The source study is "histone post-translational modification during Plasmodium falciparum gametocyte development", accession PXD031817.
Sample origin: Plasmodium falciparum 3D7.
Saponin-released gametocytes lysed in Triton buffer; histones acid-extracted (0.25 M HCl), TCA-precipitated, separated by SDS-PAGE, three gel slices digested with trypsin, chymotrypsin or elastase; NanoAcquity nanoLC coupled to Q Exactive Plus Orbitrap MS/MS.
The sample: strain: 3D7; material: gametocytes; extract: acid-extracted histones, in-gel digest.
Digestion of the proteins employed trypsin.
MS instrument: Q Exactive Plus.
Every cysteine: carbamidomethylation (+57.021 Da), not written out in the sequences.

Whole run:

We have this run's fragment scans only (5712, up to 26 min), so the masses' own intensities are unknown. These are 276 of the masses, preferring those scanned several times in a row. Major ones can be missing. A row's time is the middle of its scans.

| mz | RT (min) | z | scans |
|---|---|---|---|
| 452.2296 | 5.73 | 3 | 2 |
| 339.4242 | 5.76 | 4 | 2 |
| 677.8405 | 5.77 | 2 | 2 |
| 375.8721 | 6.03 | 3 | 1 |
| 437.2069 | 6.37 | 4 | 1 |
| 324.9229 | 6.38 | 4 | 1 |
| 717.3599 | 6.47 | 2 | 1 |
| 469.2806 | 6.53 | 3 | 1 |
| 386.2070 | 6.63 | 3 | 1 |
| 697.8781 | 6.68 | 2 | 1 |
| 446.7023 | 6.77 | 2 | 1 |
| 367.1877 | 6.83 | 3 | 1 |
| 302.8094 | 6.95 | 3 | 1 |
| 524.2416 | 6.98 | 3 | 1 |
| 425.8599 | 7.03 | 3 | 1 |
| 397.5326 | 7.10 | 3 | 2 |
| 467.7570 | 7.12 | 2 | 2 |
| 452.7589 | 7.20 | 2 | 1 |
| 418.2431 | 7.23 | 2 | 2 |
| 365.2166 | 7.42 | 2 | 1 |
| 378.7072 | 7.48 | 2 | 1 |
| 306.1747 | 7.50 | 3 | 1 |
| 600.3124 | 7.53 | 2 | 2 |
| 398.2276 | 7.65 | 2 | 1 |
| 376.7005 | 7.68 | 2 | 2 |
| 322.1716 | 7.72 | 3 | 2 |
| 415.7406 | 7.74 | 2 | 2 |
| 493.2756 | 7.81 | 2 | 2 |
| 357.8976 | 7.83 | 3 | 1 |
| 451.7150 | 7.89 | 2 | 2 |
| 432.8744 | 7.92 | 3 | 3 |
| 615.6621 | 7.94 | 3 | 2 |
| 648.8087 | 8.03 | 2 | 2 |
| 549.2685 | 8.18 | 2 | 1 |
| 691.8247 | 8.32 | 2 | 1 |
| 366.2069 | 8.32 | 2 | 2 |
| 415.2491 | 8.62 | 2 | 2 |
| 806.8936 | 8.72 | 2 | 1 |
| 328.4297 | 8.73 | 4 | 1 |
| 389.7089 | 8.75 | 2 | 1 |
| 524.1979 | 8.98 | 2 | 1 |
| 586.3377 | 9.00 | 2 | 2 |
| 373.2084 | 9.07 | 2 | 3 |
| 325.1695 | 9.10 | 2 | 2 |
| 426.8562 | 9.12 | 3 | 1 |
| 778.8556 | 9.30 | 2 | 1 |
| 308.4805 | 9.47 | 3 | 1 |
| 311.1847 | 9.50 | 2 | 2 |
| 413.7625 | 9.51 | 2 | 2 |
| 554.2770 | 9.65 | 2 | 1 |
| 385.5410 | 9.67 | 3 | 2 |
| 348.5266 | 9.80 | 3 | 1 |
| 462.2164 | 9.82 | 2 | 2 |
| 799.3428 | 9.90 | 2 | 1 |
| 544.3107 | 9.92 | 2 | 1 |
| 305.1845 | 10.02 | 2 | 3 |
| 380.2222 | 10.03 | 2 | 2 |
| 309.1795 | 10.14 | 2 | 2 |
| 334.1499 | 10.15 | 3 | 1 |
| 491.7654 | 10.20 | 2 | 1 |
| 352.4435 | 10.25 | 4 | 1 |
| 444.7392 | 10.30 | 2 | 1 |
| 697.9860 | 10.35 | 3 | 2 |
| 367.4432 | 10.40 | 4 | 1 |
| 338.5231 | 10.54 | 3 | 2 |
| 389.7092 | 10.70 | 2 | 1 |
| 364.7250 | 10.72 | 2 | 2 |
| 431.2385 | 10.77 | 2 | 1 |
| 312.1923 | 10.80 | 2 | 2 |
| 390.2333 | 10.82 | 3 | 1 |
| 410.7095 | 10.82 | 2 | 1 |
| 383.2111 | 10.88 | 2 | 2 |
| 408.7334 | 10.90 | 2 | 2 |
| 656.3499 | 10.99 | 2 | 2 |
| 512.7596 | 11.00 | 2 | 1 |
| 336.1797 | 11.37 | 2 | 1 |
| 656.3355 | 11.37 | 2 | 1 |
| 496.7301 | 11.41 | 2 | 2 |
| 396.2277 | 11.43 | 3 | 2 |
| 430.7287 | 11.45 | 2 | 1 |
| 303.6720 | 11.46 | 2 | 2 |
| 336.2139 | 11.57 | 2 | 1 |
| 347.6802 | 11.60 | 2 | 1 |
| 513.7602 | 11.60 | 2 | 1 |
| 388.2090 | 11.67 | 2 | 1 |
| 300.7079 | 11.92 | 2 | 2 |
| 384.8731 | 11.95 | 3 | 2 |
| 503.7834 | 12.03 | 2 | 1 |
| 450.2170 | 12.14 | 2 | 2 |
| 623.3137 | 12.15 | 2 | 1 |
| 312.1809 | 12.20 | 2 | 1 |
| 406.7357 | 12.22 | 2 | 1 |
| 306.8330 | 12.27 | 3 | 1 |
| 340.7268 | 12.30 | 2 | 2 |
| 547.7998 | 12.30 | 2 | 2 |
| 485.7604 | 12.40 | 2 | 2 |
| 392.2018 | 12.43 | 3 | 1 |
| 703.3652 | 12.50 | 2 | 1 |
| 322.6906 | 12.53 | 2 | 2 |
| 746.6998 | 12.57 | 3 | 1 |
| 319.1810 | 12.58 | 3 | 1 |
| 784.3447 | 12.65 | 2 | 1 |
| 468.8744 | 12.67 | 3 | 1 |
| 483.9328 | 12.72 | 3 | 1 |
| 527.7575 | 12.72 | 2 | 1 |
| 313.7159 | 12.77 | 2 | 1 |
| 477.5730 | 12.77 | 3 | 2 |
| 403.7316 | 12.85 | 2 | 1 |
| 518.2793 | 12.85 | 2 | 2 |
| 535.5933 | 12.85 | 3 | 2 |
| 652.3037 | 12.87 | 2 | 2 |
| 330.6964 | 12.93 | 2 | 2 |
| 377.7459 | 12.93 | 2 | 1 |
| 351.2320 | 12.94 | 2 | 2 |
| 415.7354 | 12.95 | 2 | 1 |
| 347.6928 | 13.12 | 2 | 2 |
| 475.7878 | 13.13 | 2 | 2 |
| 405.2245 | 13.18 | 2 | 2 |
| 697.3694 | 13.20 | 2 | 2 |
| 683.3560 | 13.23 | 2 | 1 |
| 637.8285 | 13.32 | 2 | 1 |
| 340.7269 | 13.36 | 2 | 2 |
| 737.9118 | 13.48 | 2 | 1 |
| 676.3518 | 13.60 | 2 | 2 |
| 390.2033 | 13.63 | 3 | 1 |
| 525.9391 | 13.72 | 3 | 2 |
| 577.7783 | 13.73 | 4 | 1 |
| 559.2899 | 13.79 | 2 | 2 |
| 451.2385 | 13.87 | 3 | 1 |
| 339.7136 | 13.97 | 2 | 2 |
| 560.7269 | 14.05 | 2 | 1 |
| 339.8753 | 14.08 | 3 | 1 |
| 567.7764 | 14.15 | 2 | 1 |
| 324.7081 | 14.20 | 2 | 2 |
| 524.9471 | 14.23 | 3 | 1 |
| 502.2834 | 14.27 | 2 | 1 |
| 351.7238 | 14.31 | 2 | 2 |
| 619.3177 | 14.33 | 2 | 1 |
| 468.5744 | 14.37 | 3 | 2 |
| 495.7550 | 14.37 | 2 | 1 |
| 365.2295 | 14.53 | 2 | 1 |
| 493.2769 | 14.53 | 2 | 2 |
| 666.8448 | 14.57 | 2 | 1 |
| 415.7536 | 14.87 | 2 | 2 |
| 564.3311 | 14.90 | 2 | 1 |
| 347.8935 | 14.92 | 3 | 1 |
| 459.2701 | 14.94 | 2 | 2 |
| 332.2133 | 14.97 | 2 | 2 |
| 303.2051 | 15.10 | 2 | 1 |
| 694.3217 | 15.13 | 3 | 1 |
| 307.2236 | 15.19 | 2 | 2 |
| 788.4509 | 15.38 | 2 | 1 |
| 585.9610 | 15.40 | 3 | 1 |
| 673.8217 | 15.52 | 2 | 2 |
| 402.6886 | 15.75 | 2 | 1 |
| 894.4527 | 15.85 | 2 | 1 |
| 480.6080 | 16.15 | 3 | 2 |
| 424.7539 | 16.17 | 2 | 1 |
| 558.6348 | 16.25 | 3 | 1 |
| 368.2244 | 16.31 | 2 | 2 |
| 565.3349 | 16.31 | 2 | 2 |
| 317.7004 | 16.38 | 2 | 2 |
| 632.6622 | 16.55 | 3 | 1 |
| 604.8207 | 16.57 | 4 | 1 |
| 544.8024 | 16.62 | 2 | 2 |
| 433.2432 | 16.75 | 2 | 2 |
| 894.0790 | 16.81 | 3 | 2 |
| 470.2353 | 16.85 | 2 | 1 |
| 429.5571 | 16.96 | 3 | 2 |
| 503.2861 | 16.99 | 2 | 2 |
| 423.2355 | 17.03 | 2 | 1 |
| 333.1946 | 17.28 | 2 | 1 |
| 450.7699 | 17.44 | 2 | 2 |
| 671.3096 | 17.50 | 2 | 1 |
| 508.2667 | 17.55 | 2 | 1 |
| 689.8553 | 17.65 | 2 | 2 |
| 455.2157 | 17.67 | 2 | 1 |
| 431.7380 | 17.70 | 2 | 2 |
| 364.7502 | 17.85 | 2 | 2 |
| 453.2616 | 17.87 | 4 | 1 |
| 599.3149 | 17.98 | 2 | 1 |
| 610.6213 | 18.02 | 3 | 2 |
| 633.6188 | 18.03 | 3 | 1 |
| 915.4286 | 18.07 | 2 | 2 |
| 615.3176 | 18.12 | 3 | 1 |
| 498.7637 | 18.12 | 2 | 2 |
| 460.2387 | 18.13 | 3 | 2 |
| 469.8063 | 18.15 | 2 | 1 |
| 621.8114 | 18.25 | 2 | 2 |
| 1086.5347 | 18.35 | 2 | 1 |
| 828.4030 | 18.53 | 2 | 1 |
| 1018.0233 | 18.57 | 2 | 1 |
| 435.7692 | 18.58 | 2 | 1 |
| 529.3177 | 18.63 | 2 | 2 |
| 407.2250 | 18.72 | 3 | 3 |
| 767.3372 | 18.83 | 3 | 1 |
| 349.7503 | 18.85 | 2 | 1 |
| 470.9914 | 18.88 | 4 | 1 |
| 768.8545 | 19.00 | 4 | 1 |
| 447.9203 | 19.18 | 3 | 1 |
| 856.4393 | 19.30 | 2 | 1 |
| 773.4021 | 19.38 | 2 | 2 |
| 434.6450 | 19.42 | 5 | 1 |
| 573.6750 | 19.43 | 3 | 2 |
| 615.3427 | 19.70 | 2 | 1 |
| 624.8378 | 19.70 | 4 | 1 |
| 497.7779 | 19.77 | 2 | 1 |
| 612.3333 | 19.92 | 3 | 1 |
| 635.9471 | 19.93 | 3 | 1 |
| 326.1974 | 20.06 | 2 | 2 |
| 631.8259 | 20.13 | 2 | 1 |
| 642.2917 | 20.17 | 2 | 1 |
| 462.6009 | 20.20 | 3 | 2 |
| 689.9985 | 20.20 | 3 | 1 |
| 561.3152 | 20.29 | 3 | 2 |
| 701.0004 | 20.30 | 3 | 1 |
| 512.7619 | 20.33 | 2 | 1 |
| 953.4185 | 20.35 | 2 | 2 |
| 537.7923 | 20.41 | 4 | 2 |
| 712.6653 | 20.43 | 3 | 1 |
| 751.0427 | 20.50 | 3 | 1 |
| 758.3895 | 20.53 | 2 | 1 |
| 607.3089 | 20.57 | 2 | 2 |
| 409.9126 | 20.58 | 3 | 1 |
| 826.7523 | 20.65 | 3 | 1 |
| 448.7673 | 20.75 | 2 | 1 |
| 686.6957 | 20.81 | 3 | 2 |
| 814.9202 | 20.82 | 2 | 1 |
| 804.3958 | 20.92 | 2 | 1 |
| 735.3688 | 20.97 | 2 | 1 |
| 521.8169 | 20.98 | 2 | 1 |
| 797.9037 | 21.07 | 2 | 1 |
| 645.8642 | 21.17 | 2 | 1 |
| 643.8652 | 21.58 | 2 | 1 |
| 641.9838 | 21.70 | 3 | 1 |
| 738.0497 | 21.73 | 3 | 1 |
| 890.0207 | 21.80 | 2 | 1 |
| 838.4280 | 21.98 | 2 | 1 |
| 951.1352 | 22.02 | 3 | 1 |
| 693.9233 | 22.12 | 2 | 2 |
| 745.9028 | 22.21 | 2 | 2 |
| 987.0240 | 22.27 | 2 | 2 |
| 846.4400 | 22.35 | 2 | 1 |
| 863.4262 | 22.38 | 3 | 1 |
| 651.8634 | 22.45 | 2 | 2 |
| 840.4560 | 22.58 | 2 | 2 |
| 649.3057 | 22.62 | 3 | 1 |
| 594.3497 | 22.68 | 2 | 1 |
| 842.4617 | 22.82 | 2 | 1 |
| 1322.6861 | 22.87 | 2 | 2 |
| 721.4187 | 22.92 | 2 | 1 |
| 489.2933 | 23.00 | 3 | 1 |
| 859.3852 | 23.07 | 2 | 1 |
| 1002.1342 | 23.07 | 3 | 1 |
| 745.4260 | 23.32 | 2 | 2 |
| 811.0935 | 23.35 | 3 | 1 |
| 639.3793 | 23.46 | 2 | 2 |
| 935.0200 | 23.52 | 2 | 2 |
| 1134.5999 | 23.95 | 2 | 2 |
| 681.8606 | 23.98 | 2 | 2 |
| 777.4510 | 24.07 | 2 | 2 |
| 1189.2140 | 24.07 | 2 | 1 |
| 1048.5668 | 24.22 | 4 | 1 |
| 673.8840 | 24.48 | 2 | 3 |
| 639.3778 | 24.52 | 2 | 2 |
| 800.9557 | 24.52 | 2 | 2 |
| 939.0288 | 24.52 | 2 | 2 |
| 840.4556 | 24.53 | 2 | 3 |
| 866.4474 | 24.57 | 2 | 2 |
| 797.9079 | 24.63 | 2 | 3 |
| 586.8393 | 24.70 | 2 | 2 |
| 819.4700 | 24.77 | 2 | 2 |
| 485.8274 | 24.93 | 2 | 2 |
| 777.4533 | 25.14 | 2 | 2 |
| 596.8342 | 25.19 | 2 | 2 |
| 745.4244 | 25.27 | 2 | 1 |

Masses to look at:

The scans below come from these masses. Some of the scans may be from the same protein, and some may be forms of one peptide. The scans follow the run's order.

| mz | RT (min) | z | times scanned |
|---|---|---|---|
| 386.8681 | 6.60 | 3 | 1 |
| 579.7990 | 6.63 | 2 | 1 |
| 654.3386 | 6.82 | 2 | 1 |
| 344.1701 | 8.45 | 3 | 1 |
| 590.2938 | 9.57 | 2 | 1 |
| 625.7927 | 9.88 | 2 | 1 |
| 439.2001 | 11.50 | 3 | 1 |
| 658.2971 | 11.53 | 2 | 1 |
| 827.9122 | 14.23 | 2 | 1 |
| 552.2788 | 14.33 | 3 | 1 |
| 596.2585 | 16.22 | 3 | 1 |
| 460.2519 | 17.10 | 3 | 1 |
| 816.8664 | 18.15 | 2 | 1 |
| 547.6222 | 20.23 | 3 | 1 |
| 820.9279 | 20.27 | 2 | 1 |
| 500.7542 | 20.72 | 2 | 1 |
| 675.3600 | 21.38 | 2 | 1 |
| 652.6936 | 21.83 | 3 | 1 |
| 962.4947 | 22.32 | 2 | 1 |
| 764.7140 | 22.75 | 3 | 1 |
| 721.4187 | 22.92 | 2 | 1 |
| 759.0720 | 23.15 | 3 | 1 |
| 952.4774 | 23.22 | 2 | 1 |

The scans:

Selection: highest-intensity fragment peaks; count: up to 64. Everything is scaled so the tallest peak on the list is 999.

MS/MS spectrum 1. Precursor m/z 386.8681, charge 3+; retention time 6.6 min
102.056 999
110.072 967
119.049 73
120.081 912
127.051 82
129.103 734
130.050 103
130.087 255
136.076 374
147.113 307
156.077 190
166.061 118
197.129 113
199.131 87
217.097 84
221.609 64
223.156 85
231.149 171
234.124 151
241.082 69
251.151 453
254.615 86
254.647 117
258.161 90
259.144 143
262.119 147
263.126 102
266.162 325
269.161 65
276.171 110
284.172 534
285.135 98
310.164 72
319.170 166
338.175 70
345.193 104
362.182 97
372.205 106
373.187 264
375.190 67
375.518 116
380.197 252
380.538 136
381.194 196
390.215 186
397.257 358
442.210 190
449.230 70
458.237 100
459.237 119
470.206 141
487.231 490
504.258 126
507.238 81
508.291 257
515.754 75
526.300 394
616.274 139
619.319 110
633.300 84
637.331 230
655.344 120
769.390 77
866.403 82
Possible sequences: {"KFNNEELHK": 0.99}
From: Gametocyte surface protein P230 (PFS230, P68874)
Assigned peaks:
m/z 102.056: imm(E)
m/z 110.072: imm(H)
m/z 120.081: imm(F)
m/z 129.103: y1-H2O
m/z 130.087: y1-NH3
m/z 147.113: y1
m/z 199.131: y3++
m/z 223.156: int. LH-CO
m/z 234.124: int. FN-CO
m/z 251.151: int. LH
m/z 254.647: y4-H2O++
m/z 258.161: b2-H2O
m/z 259.144: b2-NH3
m/z 262.119: int. FN
m/z 266.162: y2-H2O
m/z 276.171: b2
m/z 284.172: y2
m/z 319.170: y5-H2O++
m/z 362.182: int. ELH-H2O
m/z 372.205: b3-H2O
m/z 373.187: b3-NH3
m/z 380.197: int. ELH
m/z 381.194: precursor-NH3+++
m/z 390.215: b3
m/z 397.257: y3
m/z 487.231: b4-NH3
m/z 504.258: b4
m/z 507.238: y8-NH3++
m/z 508.291: y4-H2O
m/z 515.754: y8++
m/z 526.300: y4
m/z 616.274: b5-NH3
m/z 633.300: b5
m/z 637.331: y5-H2O
m/z 655.344: y5
m/z 769.390: y6
m/z 866.403: y7-NH3

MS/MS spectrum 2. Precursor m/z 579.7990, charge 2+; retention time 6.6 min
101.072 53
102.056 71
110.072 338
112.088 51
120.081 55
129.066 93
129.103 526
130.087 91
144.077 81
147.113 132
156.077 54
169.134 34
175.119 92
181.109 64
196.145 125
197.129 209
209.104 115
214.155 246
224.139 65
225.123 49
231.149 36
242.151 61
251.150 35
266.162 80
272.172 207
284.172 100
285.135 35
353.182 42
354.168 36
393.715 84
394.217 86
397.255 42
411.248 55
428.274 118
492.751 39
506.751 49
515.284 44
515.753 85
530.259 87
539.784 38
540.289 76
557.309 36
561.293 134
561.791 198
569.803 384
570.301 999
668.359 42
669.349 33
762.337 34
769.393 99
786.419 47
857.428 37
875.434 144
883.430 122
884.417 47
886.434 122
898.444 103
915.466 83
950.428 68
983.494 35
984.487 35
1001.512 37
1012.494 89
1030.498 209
The same neutral mass as scan 1, in a different charge state and at about the same time. Shared peaks include scan 1's y1, y2, y3, y6 and y8++.
Possible sequences: {"KFNNEELHK": 0.99}
From: Gametocyte surface protein P230 (PFS230, P68874)
Assigned peaks:
m/z 102.056: imm(E)
m/z 110.072: imm(H)
m/z 120.081: imm(F)
m/z 129.103: y1-H2O
m/z 130.087: y1-NH3
m/z 147.113: y1
m/z 266.162: y2-H2O
m/z 284.172: y2
m/z 397.255: y3
m/z 506.751: b8++
m/z 515.753: y8++
m/z 762.337: b6
m/z 769.393: y6
m/z 857.428: b7-H2O
m/z 875.434: b7
m/z 883.430: y7
m/z 984.487: a8
m/z 1012.494: b8
m/z 1030.498: y8

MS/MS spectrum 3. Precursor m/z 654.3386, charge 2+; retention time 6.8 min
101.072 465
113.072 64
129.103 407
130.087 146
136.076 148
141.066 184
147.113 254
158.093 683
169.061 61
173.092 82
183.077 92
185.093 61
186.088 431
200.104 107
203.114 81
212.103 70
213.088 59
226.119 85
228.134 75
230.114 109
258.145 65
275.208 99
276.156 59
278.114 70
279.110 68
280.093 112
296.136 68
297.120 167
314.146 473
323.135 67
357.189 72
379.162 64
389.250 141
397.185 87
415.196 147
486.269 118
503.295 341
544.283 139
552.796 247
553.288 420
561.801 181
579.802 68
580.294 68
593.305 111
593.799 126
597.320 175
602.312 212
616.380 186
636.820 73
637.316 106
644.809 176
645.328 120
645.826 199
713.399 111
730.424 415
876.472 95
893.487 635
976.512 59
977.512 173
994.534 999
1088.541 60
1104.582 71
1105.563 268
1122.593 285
Possible sequences: {"NAQTYNINNKK": 0.99}
From: Gametocyte surface protein P230 (PFS230, P68874)
Assigned peaks:
m/z 101.072: imm(Q)
m/z 129.103: y1-H2O
m/z 130.087: y1-NH3
m/z 136.076: imm(Y)
m/z 147.113: y1
m/z 158.093: a2
m/z 169.061: b2-NH3
m/z 186.088: b2
m/z 200.104: int. AQ
m/z 212.103: int. QT-H2O
m/z 228.134: int. NI
m/z 230.114: int. QT
m/z 275.208: y2
m/z 278.114: int. YN
m/z 296.136: b3-H2O
m/z 297.120: b3-NH3
m/z 314.146: b3
m/z 357.189: int. NNK
m/z 379.162: int. TYN
m/z 389.250: y3
m/z 397.185: b4-H2O
m/z 415.196: b4
m/z 486.269: y4-NH3
m/z 503.295: y4
m/z 552.796: y9-H2O++
m/z 553.288: y9-NH3++
m/z 561.801: y9++
m/z 597.320: y10++
m/z 616.380: y5
m/z 645.826: precursor-NH3++
m/z 713.399: y6-NH3
m/z 730.424: y6
m/z 893.487: y7
m/z 977.512: y8-NH3
m/z 994.534: y8
m/z 1104.582: y9-H2O
m/z 1105.563: y9-NH3
m/z 1122.593: y9

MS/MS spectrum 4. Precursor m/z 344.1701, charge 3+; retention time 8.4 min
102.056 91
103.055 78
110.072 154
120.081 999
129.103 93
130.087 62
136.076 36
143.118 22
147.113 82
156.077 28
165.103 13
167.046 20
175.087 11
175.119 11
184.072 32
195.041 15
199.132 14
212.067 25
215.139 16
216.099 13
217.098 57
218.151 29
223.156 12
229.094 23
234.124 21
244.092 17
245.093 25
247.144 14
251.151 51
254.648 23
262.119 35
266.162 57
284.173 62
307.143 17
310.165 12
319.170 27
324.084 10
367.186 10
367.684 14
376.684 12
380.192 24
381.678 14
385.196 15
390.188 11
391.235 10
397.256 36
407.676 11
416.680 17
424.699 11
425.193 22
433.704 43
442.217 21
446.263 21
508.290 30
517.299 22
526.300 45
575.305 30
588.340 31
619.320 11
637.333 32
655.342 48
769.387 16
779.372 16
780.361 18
Relative to scan 1, the neutral mass is about 128.09 Da lighter. Recurring here: that scan's y1, y2, y3, y3++, y4, y5 and y6. Moved by the same mass: scan 1's b3 to 262.119 (b2 here).
Possible sequences: {"FNNEELHK": 0.99}
From: Gametocyte surface protein P230 (PFS230, P68874)
Assigned peaks:
m/z 102.056: imm(E)
m/z 110.072: imm(H)
m/z 120.081: imm(F)
m/z 129.103: y1-H2O
m/z 130.087: y1-NH3
m/z 147.113: y1
m/z 199.132: y3++
m/z 216.099: int. NE-CO
m/z 223.156: int. LH-CO
m/z 229.094: int. NN
m/z 234.124: a2
m/z 244.092: int. NE
m/z 245.093: b2-NH3
m/z 251.151: int. LH
m/z 254.648: y4-H2O++
m/z 262.119: b2
m/z 266.162: y2-H2O
m/z 284.173: y2
m/z 319.170: y5-H2O++
m/z 376.684: y6-NH3++
m/z 380.192: int. ELH
m/z 385.196: y6++
m/z 397.256: y3
m/z 433.704: y7-NH3++
m/z 442.217: y7++
m/z 508.290: y4-H2O
m/z 526.300: y4
m/z 637.333: y5-H2O
m/z 655.342: y5
m/z 769.387: y6

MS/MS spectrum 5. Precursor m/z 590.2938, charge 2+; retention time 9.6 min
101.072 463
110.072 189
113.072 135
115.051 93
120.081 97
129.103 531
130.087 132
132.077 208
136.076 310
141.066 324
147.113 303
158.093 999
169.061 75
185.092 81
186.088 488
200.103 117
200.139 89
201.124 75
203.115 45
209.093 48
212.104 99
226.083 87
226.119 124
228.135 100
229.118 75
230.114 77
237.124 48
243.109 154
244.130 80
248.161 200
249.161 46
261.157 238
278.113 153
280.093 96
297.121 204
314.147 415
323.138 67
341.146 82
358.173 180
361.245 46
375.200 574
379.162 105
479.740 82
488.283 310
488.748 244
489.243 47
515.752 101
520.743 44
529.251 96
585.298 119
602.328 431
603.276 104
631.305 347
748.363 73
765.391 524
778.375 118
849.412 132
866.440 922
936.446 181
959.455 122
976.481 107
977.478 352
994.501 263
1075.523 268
Relative to scan 3, the neutral mass is about 128.09 Da lighter. The peaks in common include that scan's b2, b3 and y1. Moved by the same mass: that scan's y3 to 261.157 (y2 here), y4 to 375.200 (y3 here), y5 to 488.283 (y4 here), y6 to 602.328 (y5 here), y7 to 765.391 (y6 here).
Possible sequences: {"NAQTYNINNK": 0.99}
From: Gametocyte surface protein P230 (PFS230, P68874)
Assigned peaks:
m/z 101.072: imm(Q)
m/z 129.103: y1-H2O
m/z 130.087: y1-NH3
m/z 136.076: imm(Y)
m/z 147.113: y1
m/z 158.093: a2
m/z 169.061: b2-NH3
m/z 186.088: b2
m/z 200.103: int. AQ
m/z 200.139: int. NI-CO
m/z 212.104: int. QT-H2O
m/z 228.135: int. NI
m/z 230.114: int. QT
m/z 244.130: y2-NH3
m/z 261.157: y2
m/z 278.113: int. YN
m/z 297.121: b3-NH3
m/z 314.147: b3
m/z 358.173: y3-NH3
m/z 375.200: y3
m/z 379.162: int. TYN
m/z 488.283: y4
m/z 488.748: y8-H2O++
m/z 489.243: y8-NH3++
m/z 585.298: y5-NH3
m/z 602.328: y5
m/z 748.363: y6-NH3
m/z 765.391: y6
m/z 849.412: y7-NH3
m/z 866.440: y7
m/z 976.481: y8-H2O
m/z 977.478: y8-NH3
m/z 994.501: y8

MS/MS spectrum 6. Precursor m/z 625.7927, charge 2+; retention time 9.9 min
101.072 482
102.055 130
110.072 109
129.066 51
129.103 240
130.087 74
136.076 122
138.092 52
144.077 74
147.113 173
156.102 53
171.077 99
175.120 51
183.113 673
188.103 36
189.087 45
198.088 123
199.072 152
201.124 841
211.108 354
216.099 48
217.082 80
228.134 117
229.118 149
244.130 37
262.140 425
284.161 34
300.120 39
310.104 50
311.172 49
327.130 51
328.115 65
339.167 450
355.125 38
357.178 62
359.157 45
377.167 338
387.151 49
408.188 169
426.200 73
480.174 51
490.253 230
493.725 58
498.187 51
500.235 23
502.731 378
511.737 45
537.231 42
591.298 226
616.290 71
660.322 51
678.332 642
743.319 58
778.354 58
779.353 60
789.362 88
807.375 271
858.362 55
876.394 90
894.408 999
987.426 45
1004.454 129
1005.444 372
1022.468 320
Possible sequences: {"EVQSESTLDDK": 0.99}
From: Gametocyte surface protein P230 (PFS230, P68874)
Assigned peaks:
m/z 101.072: imm(Q)
m/z 102.055: a1
m/z 129.103: y1-H2O
m/z 130.087: y1-NH3
m/z 147.113: y1
m/z 171.077: int. ST-H2O
m/z 188.103: int. QS-CO
m/z 189.087: int. ST
m/z 198.088: int. QS-H2O
m/z 199.072: int. SE-H2O
m/z 201.124: a2
m/z 211.108: b2-H2O
m/z 216.099: int. QS
m/z 217.082: int. SE
m/z 228.134: int. VQ
m/z 229.118: b2
m/z 244.130: y2-H2O
m/z 262.140: y2
m/z 339.167: b3-H2O
m/z 357.178: b3
m/z 359.157: y3-H2O
m/z 377.167: y3
m/z 426.200: b4-H2O
m/z 490.253: y4
m/z 502.731: y9-H2O++
m/z 511.737: y9++
m/z 591.298: y5
m/z 660.322: y6-H2O
m/z 678.332: y6
m/z 743.319: b7-H2O
m/z 789.362: y7-H2O
m/z 807.375: y7
m/z 876.394: y8-H2O
m/z 894.408: y8
m/z 1004.454: y9-H2O
m/z 1005.444: y9-NH3
m/z 1022.468: y9

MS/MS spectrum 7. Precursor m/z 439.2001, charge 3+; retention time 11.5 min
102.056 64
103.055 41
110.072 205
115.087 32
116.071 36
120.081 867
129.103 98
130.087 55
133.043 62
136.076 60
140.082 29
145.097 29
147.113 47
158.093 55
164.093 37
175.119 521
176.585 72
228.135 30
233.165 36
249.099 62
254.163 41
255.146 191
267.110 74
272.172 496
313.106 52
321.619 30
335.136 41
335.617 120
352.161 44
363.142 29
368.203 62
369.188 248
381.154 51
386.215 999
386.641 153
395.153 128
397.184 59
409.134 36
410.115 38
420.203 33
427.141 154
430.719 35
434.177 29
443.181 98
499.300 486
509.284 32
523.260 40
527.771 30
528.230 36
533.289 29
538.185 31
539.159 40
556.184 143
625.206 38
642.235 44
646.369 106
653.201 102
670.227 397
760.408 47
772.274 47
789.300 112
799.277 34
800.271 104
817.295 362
Possible sequences: {"CEHENFINPR": 0.99}
From: Gametocyte surface protein P230 (PFS230, P68874)
Assigned peaks:
m/z 102.056: imm(E)
m/z 110.072: imm(H)
m/z 120.081: imm(F)
m/z 133.043: a1
m/z 158.093: y1-NH3
m/z 175.119: y1
m/z 228.135: int. IN
m/z 249.099: int. EH-H2O
m/z 254.163: y2-H2O
m/z 255.146: y2-NH3
m/z 267.110: int. EH
m/z 272.172: y2
m/z 335.617: b5++
m/z 363.142: int. HEN-H2O
m/z 368.203: y3-H2O
m/z 369.188: y3-NH3
m/z 381.154: int. HEN
m/z 386.215: y3
m/z 409.134: b3-H2O
m/z 427.141: b3
m/z 499.300: y4
m/z 556.184: b4
m/z 642.235: a5
m/z 646.369: y5
m/z 653.201: b5-NH3
m/z 670.227: b5
m/z 760.408: y6
m/z 789.300: a6
m/z 799.277: b6-H2O
m/z 800.271: b6-NH3
m/z 817.295: b6

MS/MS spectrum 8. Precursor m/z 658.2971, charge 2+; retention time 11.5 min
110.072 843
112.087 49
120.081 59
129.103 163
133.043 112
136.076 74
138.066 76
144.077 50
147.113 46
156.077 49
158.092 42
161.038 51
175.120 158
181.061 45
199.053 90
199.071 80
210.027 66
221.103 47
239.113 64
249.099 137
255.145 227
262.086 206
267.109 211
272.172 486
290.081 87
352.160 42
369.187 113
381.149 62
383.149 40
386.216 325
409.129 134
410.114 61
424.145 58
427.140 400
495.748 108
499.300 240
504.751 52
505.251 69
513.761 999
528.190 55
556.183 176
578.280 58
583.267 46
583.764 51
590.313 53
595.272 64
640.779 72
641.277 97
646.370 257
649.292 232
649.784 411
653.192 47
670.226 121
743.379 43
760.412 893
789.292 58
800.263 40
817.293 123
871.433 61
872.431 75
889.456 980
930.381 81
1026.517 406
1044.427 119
The same neutral mass as scan 7, at another charge and at about the same time. Recurring here: scan 7's b5, b6, y1, y2, y3, y4, y5 and y6.
Possible sequences: {"CEHENFINPR": 0.99}
From: Gametocyte surface protein P230 (PFS230, P68874)
Assigned peaks:
m/z 110.072: imm(H)
m/z 112.087: imm(R-NH3)
m/z 120.081: imm(F)
m/z 133.043: a1
m/z 158.092: y1-NH3
m/z 175.120: y1
m/z 239.113: int. EH-CO
m/z 249.099: int. EH-H2O
m/z 255.145: y2-NH3
m/z 262.086: a2
m/z 267.109: int. EH
m/z 272.172: y2
m/z 290.081: b2
m/z 369.187: y3-NH3
m/z 386.216: y3
m/z 409.129: b3-H2O
m/z 427.140: b3
m/z 499.300: y4
m/z 504.751: y8-H2O++
m/z 505.251: y8-NH3++
m/z 513.761: y8++
m/z 528.190: a4
m/z 556.183: b4
m/z 578.280: y9++
m/z 646.370: y5
m/z 649.292: precursor-H2O++
m/z 649.784: precursor-NH3++
m/z 670.226: b5
m/z 743.379: y6-NH3
m/z 760.412: y6
m/z 800.263: b6-NH3
m/z 817.293: b6
m/z 872.431: y7-NH3
m/z 889.456: y7
m/z 930.381: b7
m/z 1026.517: y8
m/z 1044.427: b8

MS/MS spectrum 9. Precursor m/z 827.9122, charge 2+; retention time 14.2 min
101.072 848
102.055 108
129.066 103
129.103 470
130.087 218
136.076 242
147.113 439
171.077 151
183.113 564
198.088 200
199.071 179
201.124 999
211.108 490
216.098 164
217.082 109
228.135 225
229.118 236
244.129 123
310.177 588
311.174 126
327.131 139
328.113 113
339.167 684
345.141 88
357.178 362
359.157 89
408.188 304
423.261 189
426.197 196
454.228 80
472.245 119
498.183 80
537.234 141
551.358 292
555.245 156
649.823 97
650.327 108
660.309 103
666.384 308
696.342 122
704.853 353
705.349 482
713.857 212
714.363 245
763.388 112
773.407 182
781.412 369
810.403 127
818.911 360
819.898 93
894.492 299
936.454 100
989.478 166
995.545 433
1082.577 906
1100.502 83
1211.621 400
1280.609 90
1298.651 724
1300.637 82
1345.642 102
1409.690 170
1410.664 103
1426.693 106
Compared with scan 6, the neutral mass is about 404.24 Da heavier. The peaks in common include that scan's b2, b3 and y1. Shifted by that mass: scan 6's y2 to 666.384 (y5 here), y3 to 781.412 (y6 here), y4 to 894.492 (y7 here), y5 to 995.545 (y8 here), y6 to 1082.577 (y9 here).
Possible sequences: {"EVQSESTLDDKIYK": 0.99}
From: Gametocyte surface protein P230 (PFS230, P68874)
Assigned peaks:
m/z 101.072: imm(Q)
m/z 102.055: a1
m/z 129.103: y1-H2O
m/z 130.087: y1-NH3
m/z 136.076: imm(Y)
m/z 147.113: y1
m/z 198.088: int. QS-H2O
m/z 199.071: int. SE-H2O
m/z 201.124: a2
m/z 211.108: b2-H2O
m/z 216.098: int. QS
m/z 217.082: int. SE
m/z 228.135: int. VQ
m/z 229.118: b2
m/z 244.129: int. DK
m/z 310.177: y2
m/z 327.131: int. QSE-H2O
m/z 339.167: b3-H2O
m/z 345.141: int. QSE
m/z 357.178: b3
m/z 359.157: int. DDK
m/z 423.261: y3
m/z 426.197: b4-H2O
m/z 472.245: int. LDDK
m/z 551.358: y4
m/z 555.245: b5-H2O
m/z 649.823: y11++
m/z 650.327: y11++ isotope
m/z 666.384: y5
m/z 704.853: y12-H2O++
m/z 705.349: y12-NH3++
m/z 713.857: y12++
m/z 714.363: y12++ isotope
m/z 763.388: y13++
m/z 781.412: y6
m/z 818.911: precursor-H2O++
m/z 894.492: y7
m/z 995.545: y8
m/z 1082.577: y9
m/z 1211.621: y10
m/z 1298.651: y11
m/z 1345.642: b12
m/z 1409.690: y12-NH3
m/z 1426.693: y12

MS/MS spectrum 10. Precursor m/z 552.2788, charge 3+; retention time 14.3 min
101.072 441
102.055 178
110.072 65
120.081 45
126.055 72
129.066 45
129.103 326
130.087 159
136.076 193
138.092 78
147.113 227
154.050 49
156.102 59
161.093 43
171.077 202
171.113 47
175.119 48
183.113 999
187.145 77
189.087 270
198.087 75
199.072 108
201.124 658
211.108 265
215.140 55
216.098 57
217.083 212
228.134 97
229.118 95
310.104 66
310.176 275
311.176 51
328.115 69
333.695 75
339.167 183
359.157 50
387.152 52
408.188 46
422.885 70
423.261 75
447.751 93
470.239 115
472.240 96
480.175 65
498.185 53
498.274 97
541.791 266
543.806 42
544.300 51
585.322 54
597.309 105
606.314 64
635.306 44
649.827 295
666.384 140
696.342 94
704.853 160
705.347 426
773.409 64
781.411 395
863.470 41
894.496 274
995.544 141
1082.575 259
Same neutral mass as scan 9, at another charge and at about the same time. Shared peaks include that scan's y2, y3, y5, y6, y7, y8, y9 and y11++.
Possible sequences: {"EVQSESTLDDKIYK": 0.99}
From: Gametocyte surface protein P230 (PFS230, P68874)
Assigned peaks:
m/z 101.072: imm(Q)
m/z 102.055: a1
m/z 129.103: y1-H2O
m/z 130.087: y1-NH3
m/z 136.076: imm(Y)
m/z 147.113: y1
m/z 161.093: int. ST-CO
m/z 171.077: int. ST-H2O
m/z 187.145: int. TL-CO
m/z 189.087: int. ST
m/z 198.087: int. QS-H2O
m/z 199.072: int. SE-H2O
m/z 201.124: a2
m/z 211.108: b2-H2O
m/z 215.140: int. TL
m/z 216.098: int. QS
m/z 217.083: int. SE
m/z 228.134: int. VQ
m/z 229.118: b2
m/z 310.176: y2
m/z 333.695: y5++
m/z 339.167: b3-H2O
m/z 359.157: int. DDK
m/z 423.261: y3
m/z 447.751: y7++
m/z 472.240: int. LDDK
m/z 498.274: y8++
m/z 541.791: y9++
m/z 597.309: y10-H2O++
m/z 606.314: y10++
m/z 649.827: y11++
m/z 666.384: y5
m/z 704.853: y12-H2O++
m/z 705.347: y12-NH3++
m/z 781.411: y6
m/z 894.496: y7
m/z 995.544: y8
m/z 1082.575: y9

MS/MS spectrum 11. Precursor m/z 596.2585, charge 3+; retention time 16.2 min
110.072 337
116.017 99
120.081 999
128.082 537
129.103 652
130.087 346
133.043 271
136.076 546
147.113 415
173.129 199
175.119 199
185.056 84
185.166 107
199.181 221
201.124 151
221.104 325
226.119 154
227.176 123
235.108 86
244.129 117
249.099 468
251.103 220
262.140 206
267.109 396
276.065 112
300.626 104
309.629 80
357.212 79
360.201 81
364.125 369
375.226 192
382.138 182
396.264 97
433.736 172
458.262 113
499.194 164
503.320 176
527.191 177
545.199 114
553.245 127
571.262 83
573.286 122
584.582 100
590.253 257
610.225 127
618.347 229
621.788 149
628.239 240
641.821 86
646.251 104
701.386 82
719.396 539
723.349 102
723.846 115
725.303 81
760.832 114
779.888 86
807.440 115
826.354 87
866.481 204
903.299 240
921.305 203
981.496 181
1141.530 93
Possible sequences: {"EHDYTCDFTDKLDK": 0.99}
From: Gametocyte surface protein P230 (PFS230, P68874)
Assigned peaks:
m/z 110.072: imm(H)
m/z 120.081: imm(F)
m/z 129.103: y1-H2O
m/z 130.087: y1-NH3
m/z 133.043: imm(C(cam))
m/z 136.076: imm(Y)
m/z 147.113: y1
m/z 244.129: y2-H2O
m/z 249.099: b2-H2O
m/z 262.140: y2
m/z 267.109: b2
m/z 276.065: int. CD
m/z 357.212: y3-H2O
m/z 360.201: y6++
m/z 364.125: b3-H2O
m/z 375.226: y3
m/z 382.138: b3
m/z 433.736: y7++
m/z 458.262: int. TDKL
m/z 503.320: y4
m/z 527.191: b4-H2O
m/z 545.199: b4
m/z 553.245: y13+++
m/z 571.262: y9++
m/z 590.253: precursor-H2O+++
m/z 618.347: y5
m/z 621.788: y10++
m/z 628.239: b5-H2O
m/z 646.251: b5
m/z 701.386: y6-H2O
m/z 719.396: y6
m/z 760.832: y12++
m/z 903.299: b7-H2O
m/z 921.305: b7
m/z 981.496: y8
m/z 1141.530: y9

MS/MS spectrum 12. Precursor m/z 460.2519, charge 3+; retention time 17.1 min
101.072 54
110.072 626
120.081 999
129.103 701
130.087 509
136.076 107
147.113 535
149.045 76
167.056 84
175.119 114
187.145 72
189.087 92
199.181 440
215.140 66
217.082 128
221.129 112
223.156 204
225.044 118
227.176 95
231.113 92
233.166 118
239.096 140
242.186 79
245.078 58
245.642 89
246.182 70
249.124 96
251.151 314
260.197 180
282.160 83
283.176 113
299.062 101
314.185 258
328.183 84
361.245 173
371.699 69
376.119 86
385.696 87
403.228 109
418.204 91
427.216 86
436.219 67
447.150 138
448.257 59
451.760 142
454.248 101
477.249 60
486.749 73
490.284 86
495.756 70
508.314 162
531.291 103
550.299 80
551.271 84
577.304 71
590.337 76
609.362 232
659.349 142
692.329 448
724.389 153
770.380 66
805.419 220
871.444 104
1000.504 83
Possible sequences: {"HLKEFDTFTLK": 0.99}
From: Gametocyte surface protein P230 (PFS230, P68874)
Assigned peaks:
m/z 110.072: imm(H)
m/z 120.081: imm(F)
m/z 129.103: y1-H2O
m/z 130.087: y1-NH3
m/z 147.113: y1
m/z 187.145: int. TL-CO
m/z 189.087: int. DT-CO
m/z 215.140: int. TL
m/z 217.082: int. DT
m/z 221.129: int. TF-CO
m/z 223.156: a2
m/z 231.113: int. TF-H2O
m/z 242.186: y2-H2O
m/z 245.642: b4-H2O++
m/z 249.124: int. TF
m/z 251.151: b2
m/z 260.197: y2
m/z 328.183: b5++
m/z 361.245: y3
m/z 385.696: b6++
m/z 427.216: b7-H2O++
m/z 436.219: b7++
m/z 454.248: precursor-H2O+++
m/z 490.284: b4-H2O
m/z 508.314: y4
m/z 551.271: b9-H2O++
m/z 609.362: y5
m/z 724.389: y6
m/z 770.380: b6
m/z 1000.504: y8

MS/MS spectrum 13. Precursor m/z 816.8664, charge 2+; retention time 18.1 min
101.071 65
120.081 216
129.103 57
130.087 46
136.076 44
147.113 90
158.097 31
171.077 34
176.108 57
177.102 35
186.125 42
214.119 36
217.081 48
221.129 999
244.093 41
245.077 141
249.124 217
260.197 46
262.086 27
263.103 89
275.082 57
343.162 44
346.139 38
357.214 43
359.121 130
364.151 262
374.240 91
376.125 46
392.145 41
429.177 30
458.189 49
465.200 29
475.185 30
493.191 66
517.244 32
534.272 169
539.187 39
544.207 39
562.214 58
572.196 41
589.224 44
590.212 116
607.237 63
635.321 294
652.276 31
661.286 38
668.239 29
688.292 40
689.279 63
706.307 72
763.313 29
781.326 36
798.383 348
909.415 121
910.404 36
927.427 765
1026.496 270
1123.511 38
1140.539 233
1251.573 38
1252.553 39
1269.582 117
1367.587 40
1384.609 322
Possible sequences: {"TFDENVEYTCNIK": 0.99}
From: Gametocyte surface protein P230 (PFS230, P68874)
Assigned peaks:
m/z 120.081: imm(F)
m/z 129.103: y1-H2O
m/z 130.087: y1-NH3
m/z 136.076: imm(Y)
m/z 147.113: y1
m/z 186.125: int. NV-CO
m/z 214.119: int. NV
m/z 217.081: int. DE-CO
m/z 221.129: a2
m/z 244.093: int. EN
m/z 245.077: int. DE
m/z 249.124: b2
m/z 260.197: y2
m/z 262.086: int. TC
m/z 263.103: int. FD
m/z 275.082: int. CN
m/z 343.162: int. ENV
m/z 346.139: b3-H2O
m/z 357.214: y3-NH3
m/z 359.121: int. DEN
m/z 364.151: b3
m/z 374.240: y3
m/z 392.145: int. FDE
m/z 458.189: int. DENV
m/z 465.200: a4
m/z 475.185: b4-H2O
m/z 493.191: b4
m/z 517.244: y4-NH3
m/z 534.272: y4
m/z 589.224: b5-H2O
m/z 590.212: b5-NH3
m/z 607.237: b5
m/z 635.321: y5
m/z 688.292: b6-H2O
m/z 689.279: b6-NH3
m/z 706.307: b6
m/z 798.383: y6
m/z 909.415: y7-H2O
m/z 910.404: y7-NH3
m/z 927.427: y7
m/z 1026.496: y8
m/z 1123.511: y9-NH3
m/z 1140.539: y9
m/z 1251.573: y10-H2O
m/z 1252.553: y10-NH3
m/z 1269.582: y10
m/z 1367.587: y11-NH3
m/z 1384.609: y11

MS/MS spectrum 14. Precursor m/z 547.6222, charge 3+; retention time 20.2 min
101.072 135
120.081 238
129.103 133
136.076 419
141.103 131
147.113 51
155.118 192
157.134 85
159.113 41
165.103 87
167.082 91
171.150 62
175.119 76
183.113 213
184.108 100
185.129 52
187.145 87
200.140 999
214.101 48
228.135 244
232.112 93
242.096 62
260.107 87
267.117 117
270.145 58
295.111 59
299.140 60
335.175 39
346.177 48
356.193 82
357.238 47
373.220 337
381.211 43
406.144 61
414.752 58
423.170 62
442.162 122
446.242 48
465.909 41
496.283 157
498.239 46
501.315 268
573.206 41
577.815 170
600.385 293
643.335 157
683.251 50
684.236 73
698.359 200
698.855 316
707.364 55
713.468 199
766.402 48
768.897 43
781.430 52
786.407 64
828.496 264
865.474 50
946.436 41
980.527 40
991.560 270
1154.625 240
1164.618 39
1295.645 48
Possible sequences: {"NIQMYYDIVKPTR": 0.99}
From: Gametocyte surface protein P230 (PFS230, P68874)
Assigned peaks:
m/z 101.072: imm(Q)
m/z 136.076: imm(Y)
m/z 175.119: y1
m/z 200.140: a2
m/z 228.135: b2
m/z 232.112: int. QM-CO
m/z 260.107: int. QM
m/z 267.117: int. MY-CO
m/z 295.111: int. MY
m/z 356.193: b3
m/z 357.238: y6++
m/z 373.220: y3
m/z 414.752: y7++
m/z 423.170: int. QMY
m/z 442.162: int. YYD
m/z 496.283: y8++
m/z 501.315: y4
m/z 573.206: int. MYYD
m/z 577.815: y9++
m/z 600.385: y5
m/z 643.335: y10++
m/z 698.359: y11-H2O++
m/z 698.855: y11-NH3++
m/z 707.364: y11++
m/z 713.468: y6
m/z 828.496: y7
m/z 991.560: y8
m/z 1154.625: y9

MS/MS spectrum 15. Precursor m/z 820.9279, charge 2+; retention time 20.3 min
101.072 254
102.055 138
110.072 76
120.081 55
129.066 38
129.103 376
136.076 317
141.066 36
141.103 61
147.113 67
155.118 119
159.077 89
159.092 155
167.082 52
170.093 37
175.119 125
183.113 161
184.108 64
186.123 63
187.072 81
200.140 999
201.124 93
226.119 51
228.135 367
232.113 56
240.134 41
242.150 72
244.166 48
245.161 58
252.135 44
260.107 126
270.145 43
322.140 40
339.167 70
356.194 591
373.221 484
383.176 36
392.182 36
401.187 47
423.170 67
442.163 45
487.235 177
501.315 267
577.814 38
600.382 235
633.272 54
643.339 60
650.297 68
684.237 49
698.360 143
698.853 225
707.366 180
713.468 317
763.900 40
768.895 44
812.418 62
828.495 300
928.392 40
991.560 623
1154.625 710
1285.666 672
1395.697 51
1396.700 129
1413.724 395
The same neutral mass as scan 14, at another charge and at about the same time. The peaks in common include that scan's y5, y6, y7, y8, y9, y9++, y10++ and y11++.
Possible sequences: {"NIQMYYDIVKPTR": 0.99}
From: Gametocyte surface protein P230 (PFS230, P68874)
Assigned peaks:
m/z 101.072: imm(Q)
m/z 136.076: imm(Y)
m/z 175.119: y1
m/z 200.140: a2
m/z 228.135: b2
m/z 232.113: int. QM-CO
m/z 242.150: int. IQ
m/z 260.107: int. QM
m/z 339.167: b3-NH3
m/z 356.194: b3
m/z 373.221: y3
m/z 392.182: int. YDI
m/z 423.170: int. QMY
m/z 442.163: int. YYD
m/z 487.235: b4
m/z 501.315: y4
m/z 577.814: y9++
m/z 600.382: y5
m/z 633.272: b5-NH3
m/z 643.339: y10++
m/z 650.297: b5
m/z 698.360: y11-H2O++
m/z 698.853: y11-NH3++
m/z 707.366: y11++
m/z 713.468: y6
m/z 763.900: y12++
m/z 812.418: precursor-NH3++
m/z 828.495: y7
m/z 928.392: b7
m/z 991.560: y8
m/z 1154.625: y9
m/z 1285.666: y10
m/z 1396.700: y11-NH3
m/z 1413.724: y11

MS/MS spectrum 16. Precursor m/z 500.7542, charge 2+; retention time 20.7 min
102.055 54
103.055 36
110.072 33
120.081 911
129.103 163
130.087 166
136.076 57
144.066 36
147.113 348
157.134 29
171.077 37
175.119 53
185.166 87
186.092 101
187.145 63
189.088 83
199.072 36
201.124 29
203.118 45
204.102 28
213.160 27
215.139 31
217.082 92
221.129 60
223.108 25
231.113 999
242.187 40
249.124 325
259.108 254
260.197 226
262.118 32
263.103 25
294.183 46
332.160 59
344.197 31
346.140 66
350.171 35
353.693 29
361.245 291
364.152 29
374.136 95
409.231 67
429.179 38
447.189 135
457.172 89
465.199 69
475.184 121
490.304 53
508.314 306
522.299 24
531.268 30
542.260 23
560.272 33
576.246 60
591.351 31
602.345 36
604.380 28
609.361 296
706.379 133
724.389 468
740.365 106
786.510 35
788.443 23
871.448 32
Relative to scan 12, this peptide measures about 378.24 Da lighter. Shared peaks include that scan's y1, y2, y3, y4, y5 and y6.
Possible sequences: {"EFDTFTLK": 0.99}
From: Gametocyte surface protein P230 (PFS230, P68874)
Assigned peaks:
m/z 102.055: a1
m/z 120.081: imm(F)
m/z 129.103: y1-H2O
m/z 130.087: y1-NH3
m/z 147.113: y1
m/z 187.145: int. TL-CO
m/z 189.088: int. DT-CO
m/z 199.072: int. DT-H2O
m/z 215.139: int. TL
m/z 217.082: int. DT
m/z 242.187: y2-H2O
m/z 249.124: a2
m/z 259.108: b2-H2O
m/z 260.197: y2
m/z 263.103: int. FD
m/z 332.160: int. TFT-H2O
m/z 350.171: int. TFT
m/z 353.693: y6-H2O++
m/z 361.245: y3
m/z 364.152: a3
m/z 374.136: b3-H2O
m/z 465.199: int. DTFT
m/z 475.184: b4-H2O
m/z 490.304: y4-H2O
m/z 508.314: y4
m/z 591.351: y5-H2O
m/z 609.361: y5
m/z 706.379: y6-H2O
m/z 724.389: y6

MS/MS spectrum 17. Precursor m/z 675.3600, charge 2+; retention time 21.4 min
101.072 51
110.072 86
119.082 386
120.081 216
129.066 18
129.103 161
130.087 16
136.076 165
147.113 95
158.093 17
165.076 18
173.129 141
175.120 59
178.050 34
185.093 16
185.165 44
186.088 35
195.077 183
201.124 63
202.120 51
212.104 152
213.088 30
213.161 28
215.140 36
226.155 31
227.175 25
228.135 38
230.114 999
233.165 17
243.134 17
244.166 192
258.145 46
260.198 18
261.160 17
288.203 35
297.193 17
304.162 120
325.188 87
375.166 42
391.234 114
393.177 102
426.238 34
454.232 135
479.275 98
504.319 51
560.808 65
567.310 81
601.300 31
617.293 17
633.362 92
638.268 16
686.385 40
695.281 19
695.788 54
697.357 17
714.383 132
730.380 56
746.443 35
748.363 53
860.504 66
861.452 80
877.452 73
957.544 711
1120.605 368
Possible sequences: {"TQYPNIEIFPK": 0.99}
From: Gametocyte surface protein P230 (PFS230, P68874)
Assigned peaks:
m/z 101.072: imm(Q)
m/z 120.081: imm(F)
m/z 129.103: y1-H2O
m/z 130.087: y1-NH3
m/z 136.076: imm(Y)
m/z 147.113: y1
m/z 202.120: a2
m/z 212.104: b2-H2O
m/z 213.088: b2-NH3
m/z 215.140: int. IE-CO
m/z 226.155: y2-H2O
m/z 228.135: int. NI
m/z 230.114: b2
m/z 233.165: int. IF-CO
m/z 243.134: int. IE
m/z 244.166: y2
m/z 261.160: int. IF
m/z 325.188: int. PNI
m/z 375.166: b3-H2O
m/z 391.234: y3
m/z 393.177: b3
m/z 454.232: int. PNIE
m/z 479.275: y8++
m/z 504.319: y4
m/z 560.808: y9++
m/z 633.362: y5
m/z 714.383: int. PNIEIF
m/z 746.443: y6
m/z 957.544: y8
m/z 1120.605: y9

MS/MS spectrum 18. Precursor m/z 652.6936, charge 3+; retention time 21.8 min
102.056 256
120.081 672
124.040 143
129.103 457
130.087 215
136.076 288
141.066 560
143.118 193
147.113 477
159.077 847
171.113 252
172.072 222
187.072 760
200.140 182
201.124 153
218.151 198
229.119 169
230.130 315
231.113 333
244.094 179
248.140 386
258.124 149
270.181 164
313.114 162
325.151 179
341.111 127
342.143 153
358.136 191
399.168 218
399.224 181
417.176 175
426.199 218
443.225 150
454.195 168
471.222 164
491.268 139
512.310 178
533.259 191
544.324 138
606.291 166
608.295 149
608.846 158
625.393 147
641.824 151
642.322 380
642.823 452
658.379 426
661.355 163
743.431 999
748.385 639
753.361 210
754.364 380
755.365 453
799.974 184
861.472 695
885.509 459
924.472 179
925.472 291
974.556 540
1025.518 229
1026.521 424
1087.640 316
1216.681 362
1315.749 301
Possible sequences: {"GEGNIGIVELLISKQEEK": 0.99}
From: Gametocyte surface protein P230 (PFS230, P68874)
Assigned peaks:
m/z 102.056: imm(E)
m/z 129.103: y1-H2O
m/z 130.087: y1-NH3
m/z 143.118: int. IG-CO
m/z 147.113: y1
m/z 159.077: a2
m/z 171.113: int. IG
m/z 172.072: int. GN
m/z 187.072: b2
m/z 201.124: int. IS
m/z 229.119: int. VE
m/z 244.094: b3
m/z 270.181: int. GIV
m/z 341.111: b4-NH3
m/z 358.136: b4
m/z 399.224: int. GIVE
m/z 443.225: a5
m/z 454.195: b5-NH3
m/z 471.222: b5
m/z 533.259: y4
m/z 544.324: y9++
m/z 608.846: y10++
m/z 658.379: y11++
m/z 661.355: y5
m/z 743.431: y13++
m/z 748.385: y6
m/z 799.974: y14++
m/z 861.472: y7
m/z 885.509: y16++
m/z 974.556: y8
m/z 1087.640: y9
m/z 1216.681: y10
m/z 1315.749: y11

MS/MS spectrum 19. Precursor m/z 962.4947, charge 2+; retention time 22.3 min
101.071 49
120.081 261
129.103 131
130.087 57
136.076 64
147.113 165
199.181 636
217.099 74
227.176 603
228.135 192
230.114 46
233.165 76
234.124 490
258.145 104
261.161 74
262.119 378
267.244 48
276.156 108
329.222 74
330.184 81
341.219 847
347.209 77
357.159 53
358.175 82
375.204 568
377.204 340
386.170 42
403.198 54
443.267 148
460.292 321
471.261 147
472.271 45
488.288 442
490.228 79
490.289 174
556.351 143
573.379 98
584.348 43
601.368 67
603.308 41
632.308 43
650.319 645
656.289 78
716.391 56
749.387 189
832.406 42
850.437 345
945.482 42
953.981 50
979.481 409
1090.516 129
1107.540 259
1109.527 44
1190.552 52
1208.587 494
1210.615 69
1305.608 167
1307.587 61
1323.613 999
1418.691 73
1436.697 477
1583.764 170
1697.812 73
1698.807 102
Possible sequences: {"LLNFLDTQETVCLTEK": 0.99}
From: Gametocyte surface protein P230 (PFS230, P68874)
Assigned peaks:
m/z 101.071: imm(Q)
m/z 120.081: imm(F)
m/z 129.103: y1-H2O
m/z 130.087: y1-NH3
m/z 147.113: y1
m/z 199.181: a2
m/z 227.176: b2
m/z 228.135: int. LN
m/z 230.114: int. TQ
m/z 233.165: int. FL-CO
m/z 234.124: int. NF-CO
m/z 258.145: y2-H2O
m/z 261.161: int. FL
m/z 262.119: int. NF
m/z 276.156: y2
m/z 341.219: b3
m/z 375.204: int. LNF
m/z 377.204: y3
m/z 460.292: a4
m/z 471.261: b4-NH3
m/z 488.288: b4
m/z 490.228: int. NFLD
m/z 490.289: y4
m/z 573.379: a5
m/z 584.348: b5-NH3
m/z 601.368: b5
m/z 632.308: y5-H2O
m/z 650.319: y5
m/z 749.387: y6
m/z 850.437: y7
m/z 953.981: precursor-NH3++
m/z 979.481: y8
m/z 1090.516: y9-NH3
m/z 1107.540: y9
m/z 1208.587: y10
m/z 1305.608: y11-H2O
m/z 1323.613: y11
m/z 1418.691: y12-H2O
m/z 1436.697: y12
m/z 1583.764: y13
m/z 1697.812: y14
m/z 1698.807: y14 isotope

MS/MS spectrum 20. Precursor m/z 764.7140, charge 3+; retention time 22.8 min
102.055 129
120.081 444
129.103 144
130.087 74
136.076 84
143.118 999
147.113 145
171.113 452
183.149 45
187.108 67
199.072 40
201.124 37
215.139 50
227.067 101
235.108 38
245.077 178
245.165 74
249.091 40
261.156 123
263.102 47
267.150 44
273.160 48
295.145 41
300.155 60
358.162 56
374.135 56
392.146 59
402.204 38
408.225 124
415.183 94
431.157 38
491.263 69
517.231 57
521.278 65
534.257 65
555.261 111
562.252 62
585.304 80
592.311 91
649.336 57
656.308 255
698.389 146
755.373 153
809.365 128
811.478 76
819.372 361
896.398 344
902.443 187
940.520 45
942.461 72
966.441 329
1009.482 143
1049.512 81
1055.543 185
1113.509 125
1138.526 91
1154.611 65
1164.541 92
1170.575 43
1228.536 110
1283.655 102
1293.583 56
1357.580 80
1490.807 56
Possible sequences: {"IPPYNLLEDVEISCQCTIK": 0.99}
From: Gametocyte surface protein P230 (PFS230, P68874)
Assigned peaks:
m/z 102.055: imm(E)
m/z 129.103: y1-H2O
m/z 130.087: y1-NH3
m/z 136.076: imm(Y)
m/z 147.113: y1
m/z 183.149: a2
m/z 358.162: int. LED
m/z 521.278: y4
m/z 585.304: b5
m/z 649.336: y5
m/z 698.389: b6
m/z 809.365: y6
m/z 811.478: b7
m/z 896.398: y7
m/z 902.443: y15-H2O++
m/z 940.520: b8
m/z 1009.482: y8
m/z 1055.543: b9
m/z 1138.526: y9
m/z 1154.611: b10
m/z 1283.655: b11

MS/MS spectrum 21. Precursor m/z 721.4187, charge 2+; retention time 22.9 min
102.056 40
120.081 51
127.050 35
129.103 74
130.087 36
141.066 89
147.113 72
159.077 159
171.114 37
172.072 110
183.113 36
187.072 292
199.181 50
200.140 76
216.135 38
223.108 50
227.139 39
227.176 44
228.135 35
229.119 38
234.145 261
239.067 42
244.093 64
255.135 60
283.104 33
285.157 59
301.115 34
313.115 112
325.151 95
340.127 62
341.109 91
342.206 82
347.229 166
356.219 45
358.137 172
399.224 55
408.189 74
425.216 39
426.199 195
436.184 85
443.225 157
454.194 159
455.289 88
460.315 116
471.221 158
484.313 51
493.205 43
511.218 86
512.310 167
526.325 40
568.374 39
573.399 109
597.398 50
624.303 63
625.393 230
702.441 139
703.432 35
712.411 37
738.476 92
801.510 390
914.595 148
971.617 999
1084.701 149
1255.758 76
Compared with scan 18, this peptide measures about 514.24 Da lighter. Shared peaks include scan 18's b2, b3, b4, b5 and y1. Moved by the same mass: scan 18's y6 to 234.145 (y2 here), y7 to 347.229 (y3 here), y8 to 460.315 (y4 here), y9 to 573.399 (y5 here), y10 to 702.441 (y6 here).
Possible sequences: {"GEGNIGIVELLISK": 0.99}
From: Gametocyte surface protein P230 (PFS230, P68874)
Assigned peaks:
m/z 102.056: imm(E)
m/z 129.103: y1-H2O
m/z 130.087: y1-NH3
m/z 147.113: y1
m/z 159.077: a2
m/z 171.114: int. IG
m/z 172.072: int. GN
m/z 187.072: b2
m/z 199.181: int. LL-CO
m/z 200.140: int. NI-CO
m/z 216.135: y2-H2O
m/z 227.176: int. LL
m/z 228.135: int. NI
m/z 229.119: int. VE
m/z 234.145: y2
m/z 244.093: b3
m/z 283.104: int. EGN-H2O
m/z 285.157: int. GNI
m/z 301.115: int. EGN
m/z 340.127: b4-H2O
m/z 341.109: b4-NH3
m/z 347.229: y3
m/z 356.219: int. ELL
m/z 358.137: b4
m/z 399.224: int. GIVE
m/z 443.225: a5
m/z 454.194: b5-NH3
m/z 455.289: int. IVEL
m/z 460.315: y4
m/z 471.221: b5
m/z 511.218: b6-NH3
m/z 573.399: y5
m/z 624.303: b7-NH3
m/z 702.441: y6
m/z 712.411: precursor-H2O++
m/z 801.510: y7
m/z 914.595: y8
m/z 971.617: y9
m/z 1084.701: y10
m/z 1255.758: y12

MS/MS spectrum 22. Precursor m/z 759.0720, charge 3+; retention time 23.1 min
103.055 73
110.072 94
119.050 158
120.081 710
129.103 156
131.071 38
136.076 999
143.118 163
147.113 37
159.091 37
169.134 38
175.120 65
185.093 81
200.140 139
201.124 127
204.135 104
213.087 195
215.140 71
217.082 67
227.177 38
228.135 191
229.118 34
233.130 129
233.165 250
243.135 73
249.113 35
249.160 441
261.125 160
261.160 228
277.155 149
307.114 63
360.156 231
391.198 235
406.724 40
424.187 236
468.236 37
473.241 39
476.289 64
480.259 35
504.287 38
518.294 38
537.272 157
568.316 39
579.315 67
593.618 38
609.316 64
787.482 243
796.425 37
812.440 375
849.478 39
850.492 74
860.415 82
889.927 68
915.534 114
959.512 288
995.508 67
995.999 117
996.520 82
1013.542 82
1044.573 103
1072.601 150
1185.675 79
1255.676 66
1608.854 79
Possible sequences: {"YLNLYPYYLIFPFNHIGK": 0.99}
From: Gametocyte surface protein P230 (PFS230, P68874)
Assigned peaks:
m/z 110.072: imm(H)
m/z 120.081: imm(F)
m/z 129.103: y1-H2O
m/z 136.076: imm(Y)
m/z 147.113: y1
m/z 200.140: int. LN-CO
m/z 204.135: y2
m/z 227.177: int. LI
m/z 228.135: int. LN
m/z 233.130: int. YP-CO
m/z 233.165: int. IF-CO
m/z 249.160: a2
m/z 261.125: int. YP
m/z 261.160: int. IF
m/z 277.155: b2
m/z 391.198: b3
m/z 406.724: y7++
m/z 424.187: int. YPY
m/z 476.289: a4
m/z 480.259: y8++
m/z 504.287: b4
m/z 537.272: int. LYPY
m/z 568.316: y5
m/z 609.316: int. PFNHI
m/z 796.425: y13-NH3++
m/z 812.440: y7
m/z 959.512: y8
m/z 1072.601: y9
m/z 1185.675: y10
m/z 1608.854: y13

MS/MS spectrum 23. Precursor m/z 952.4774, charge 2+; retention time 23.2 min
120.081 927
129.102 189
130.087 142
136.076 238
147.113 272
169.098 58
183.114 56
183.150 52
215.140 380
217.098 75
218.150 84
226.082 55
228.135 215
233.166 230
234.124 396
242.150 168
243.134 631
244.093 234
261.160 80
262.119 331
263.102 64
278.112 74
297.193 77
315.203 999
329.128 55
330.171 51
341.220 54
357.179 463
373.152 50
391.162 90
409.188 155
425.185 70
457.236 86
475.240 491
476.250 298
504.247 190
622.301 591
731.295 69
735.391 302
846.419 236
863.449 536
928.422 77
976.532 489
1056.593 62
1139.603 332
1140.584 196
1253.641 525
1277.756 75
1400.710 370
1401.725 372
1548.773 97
Possible sequences: {"IENFFNYIQIFCPAK": 0.99}
From: Gametocyte surface protein P230 (PFS230, P68874)
Assigned peaks:
m/z 120.081: imm(F)
m/z 129.102: y1-H2O
m/z 130.087: y1-NH3
m/z 136.076: imm(Y)
m/z 147.113: y1
m/z 169.098: int. PA
m/z 215.140: a2
m/z 218.150: y2
m/z 226.082: int. EN-H2O
m/z 233.166: int. IF-CO
m/z 234.124: int. NF-CO
m/z 242.150: int. IQ
m/z 243.134: b2
m/z 244.093: int. EN
m/z 261.160: int. IF
m/z 262.119: int. NF
m/z 278.112: int. NY
m/z 297.193: y3-H2O
m/z 315.203: y3
m/z 329.128: int. CPA
m/z 357.179: b3
m/z 373.152: int. ENF-H2O
m/z 391.162: int. ENF
m/z 409.188: int. NFF
m/z 425.185: int. FNY
m/z 475.240: y4
m/z 476.250: a4
m/z 504.247: b4
m/z 622.301: y5
m/z 735.391: y6
m/z 846.419: y7-NH3
m/z 863.449: y7
m/z 928.422: b7
m/z 976.532: y8
m/z 1139.603: y9
m/z 1253.641: y10
m/z 1400.710: y11
m/z 1401.725: y11 isotope

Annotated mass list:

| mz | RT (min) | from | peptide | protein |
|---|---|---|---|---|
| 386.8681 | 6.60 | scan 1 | KFNNEELHK | PFS230 |
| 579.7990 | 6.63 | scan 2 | KFNNEELHK | PFS230 |
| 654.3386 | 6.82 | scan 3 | NAQTYNINNKK | PFS230 |
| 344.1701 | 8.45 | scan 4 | FNNEELHK | PFS230 |
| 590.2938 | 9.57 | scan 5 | NAQTYNINNK | PFS230 |
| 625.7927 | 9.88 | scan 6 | EVQSESTLDDK | PFS230 |
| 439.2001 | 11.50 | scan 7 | CEHENFINPR | PFS230 |
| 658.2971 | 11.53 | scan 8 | CEHENFINPR | PFS230 |
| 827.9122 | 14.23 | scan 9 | EVQSESTLDDKIYK | PFS230 |
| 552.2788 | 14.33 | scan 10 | EVQSESTLDDKIYK | PFS230 |
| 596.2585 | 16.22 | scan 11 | EHDYTCDFTDKLDK | PFS230 |
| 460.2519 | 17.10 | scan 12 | HLKEFDTFTLK | PFS230 |
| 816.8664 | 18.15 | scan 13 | TFDENVEYTCNIK | PFS230 |
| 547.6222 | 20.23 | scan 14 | NIQMYYDIVKPTR | PFS230 |
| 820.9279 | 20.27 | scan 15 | NIQMYYDIVKPTR | PFS230 |
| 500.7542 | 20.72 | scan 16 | EFDTFTLK | PFS230 |
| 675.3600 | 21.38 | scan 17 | TQYPNIEIFPK | PFS230 |
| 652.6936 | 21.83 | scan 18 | GEGNIGIVELLISKQEEK | PFS230 |
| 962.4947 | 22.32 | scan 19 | LLNFLDTQETVCLTEK | PFS230 |
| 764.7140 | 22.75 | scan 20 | IPPYNLLEDVEISCQCTIK | PFS230 |
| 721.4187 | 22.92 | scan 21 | GEGNIGIVELLISK | PFS230 |
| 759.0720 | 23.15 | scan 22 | YLNLYPYYLIFPFNHIGK | PFS230 |
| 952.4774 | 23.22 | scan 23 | IENFFNYIQIFCPAK | PFS230 |

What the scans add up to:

- Scans 1, 2, 3, 4, 5, 6, 7, 8, 9, 10, 11, 12, 13, 14, 15, 16, 17, 18, 19, 20, 21, 22 and 23: 19 peptides of Gametocyte surface protein P230 (PFS230, P68874). These scans cover residues 917-930, 947-957, 963-973, 1006-1023, 1059-1074, 1119-1136, 1219-1229, 1236-1254, 1275-1298, 1302-1329, 1336-1348 and 1354-1362 of its 3135 residues.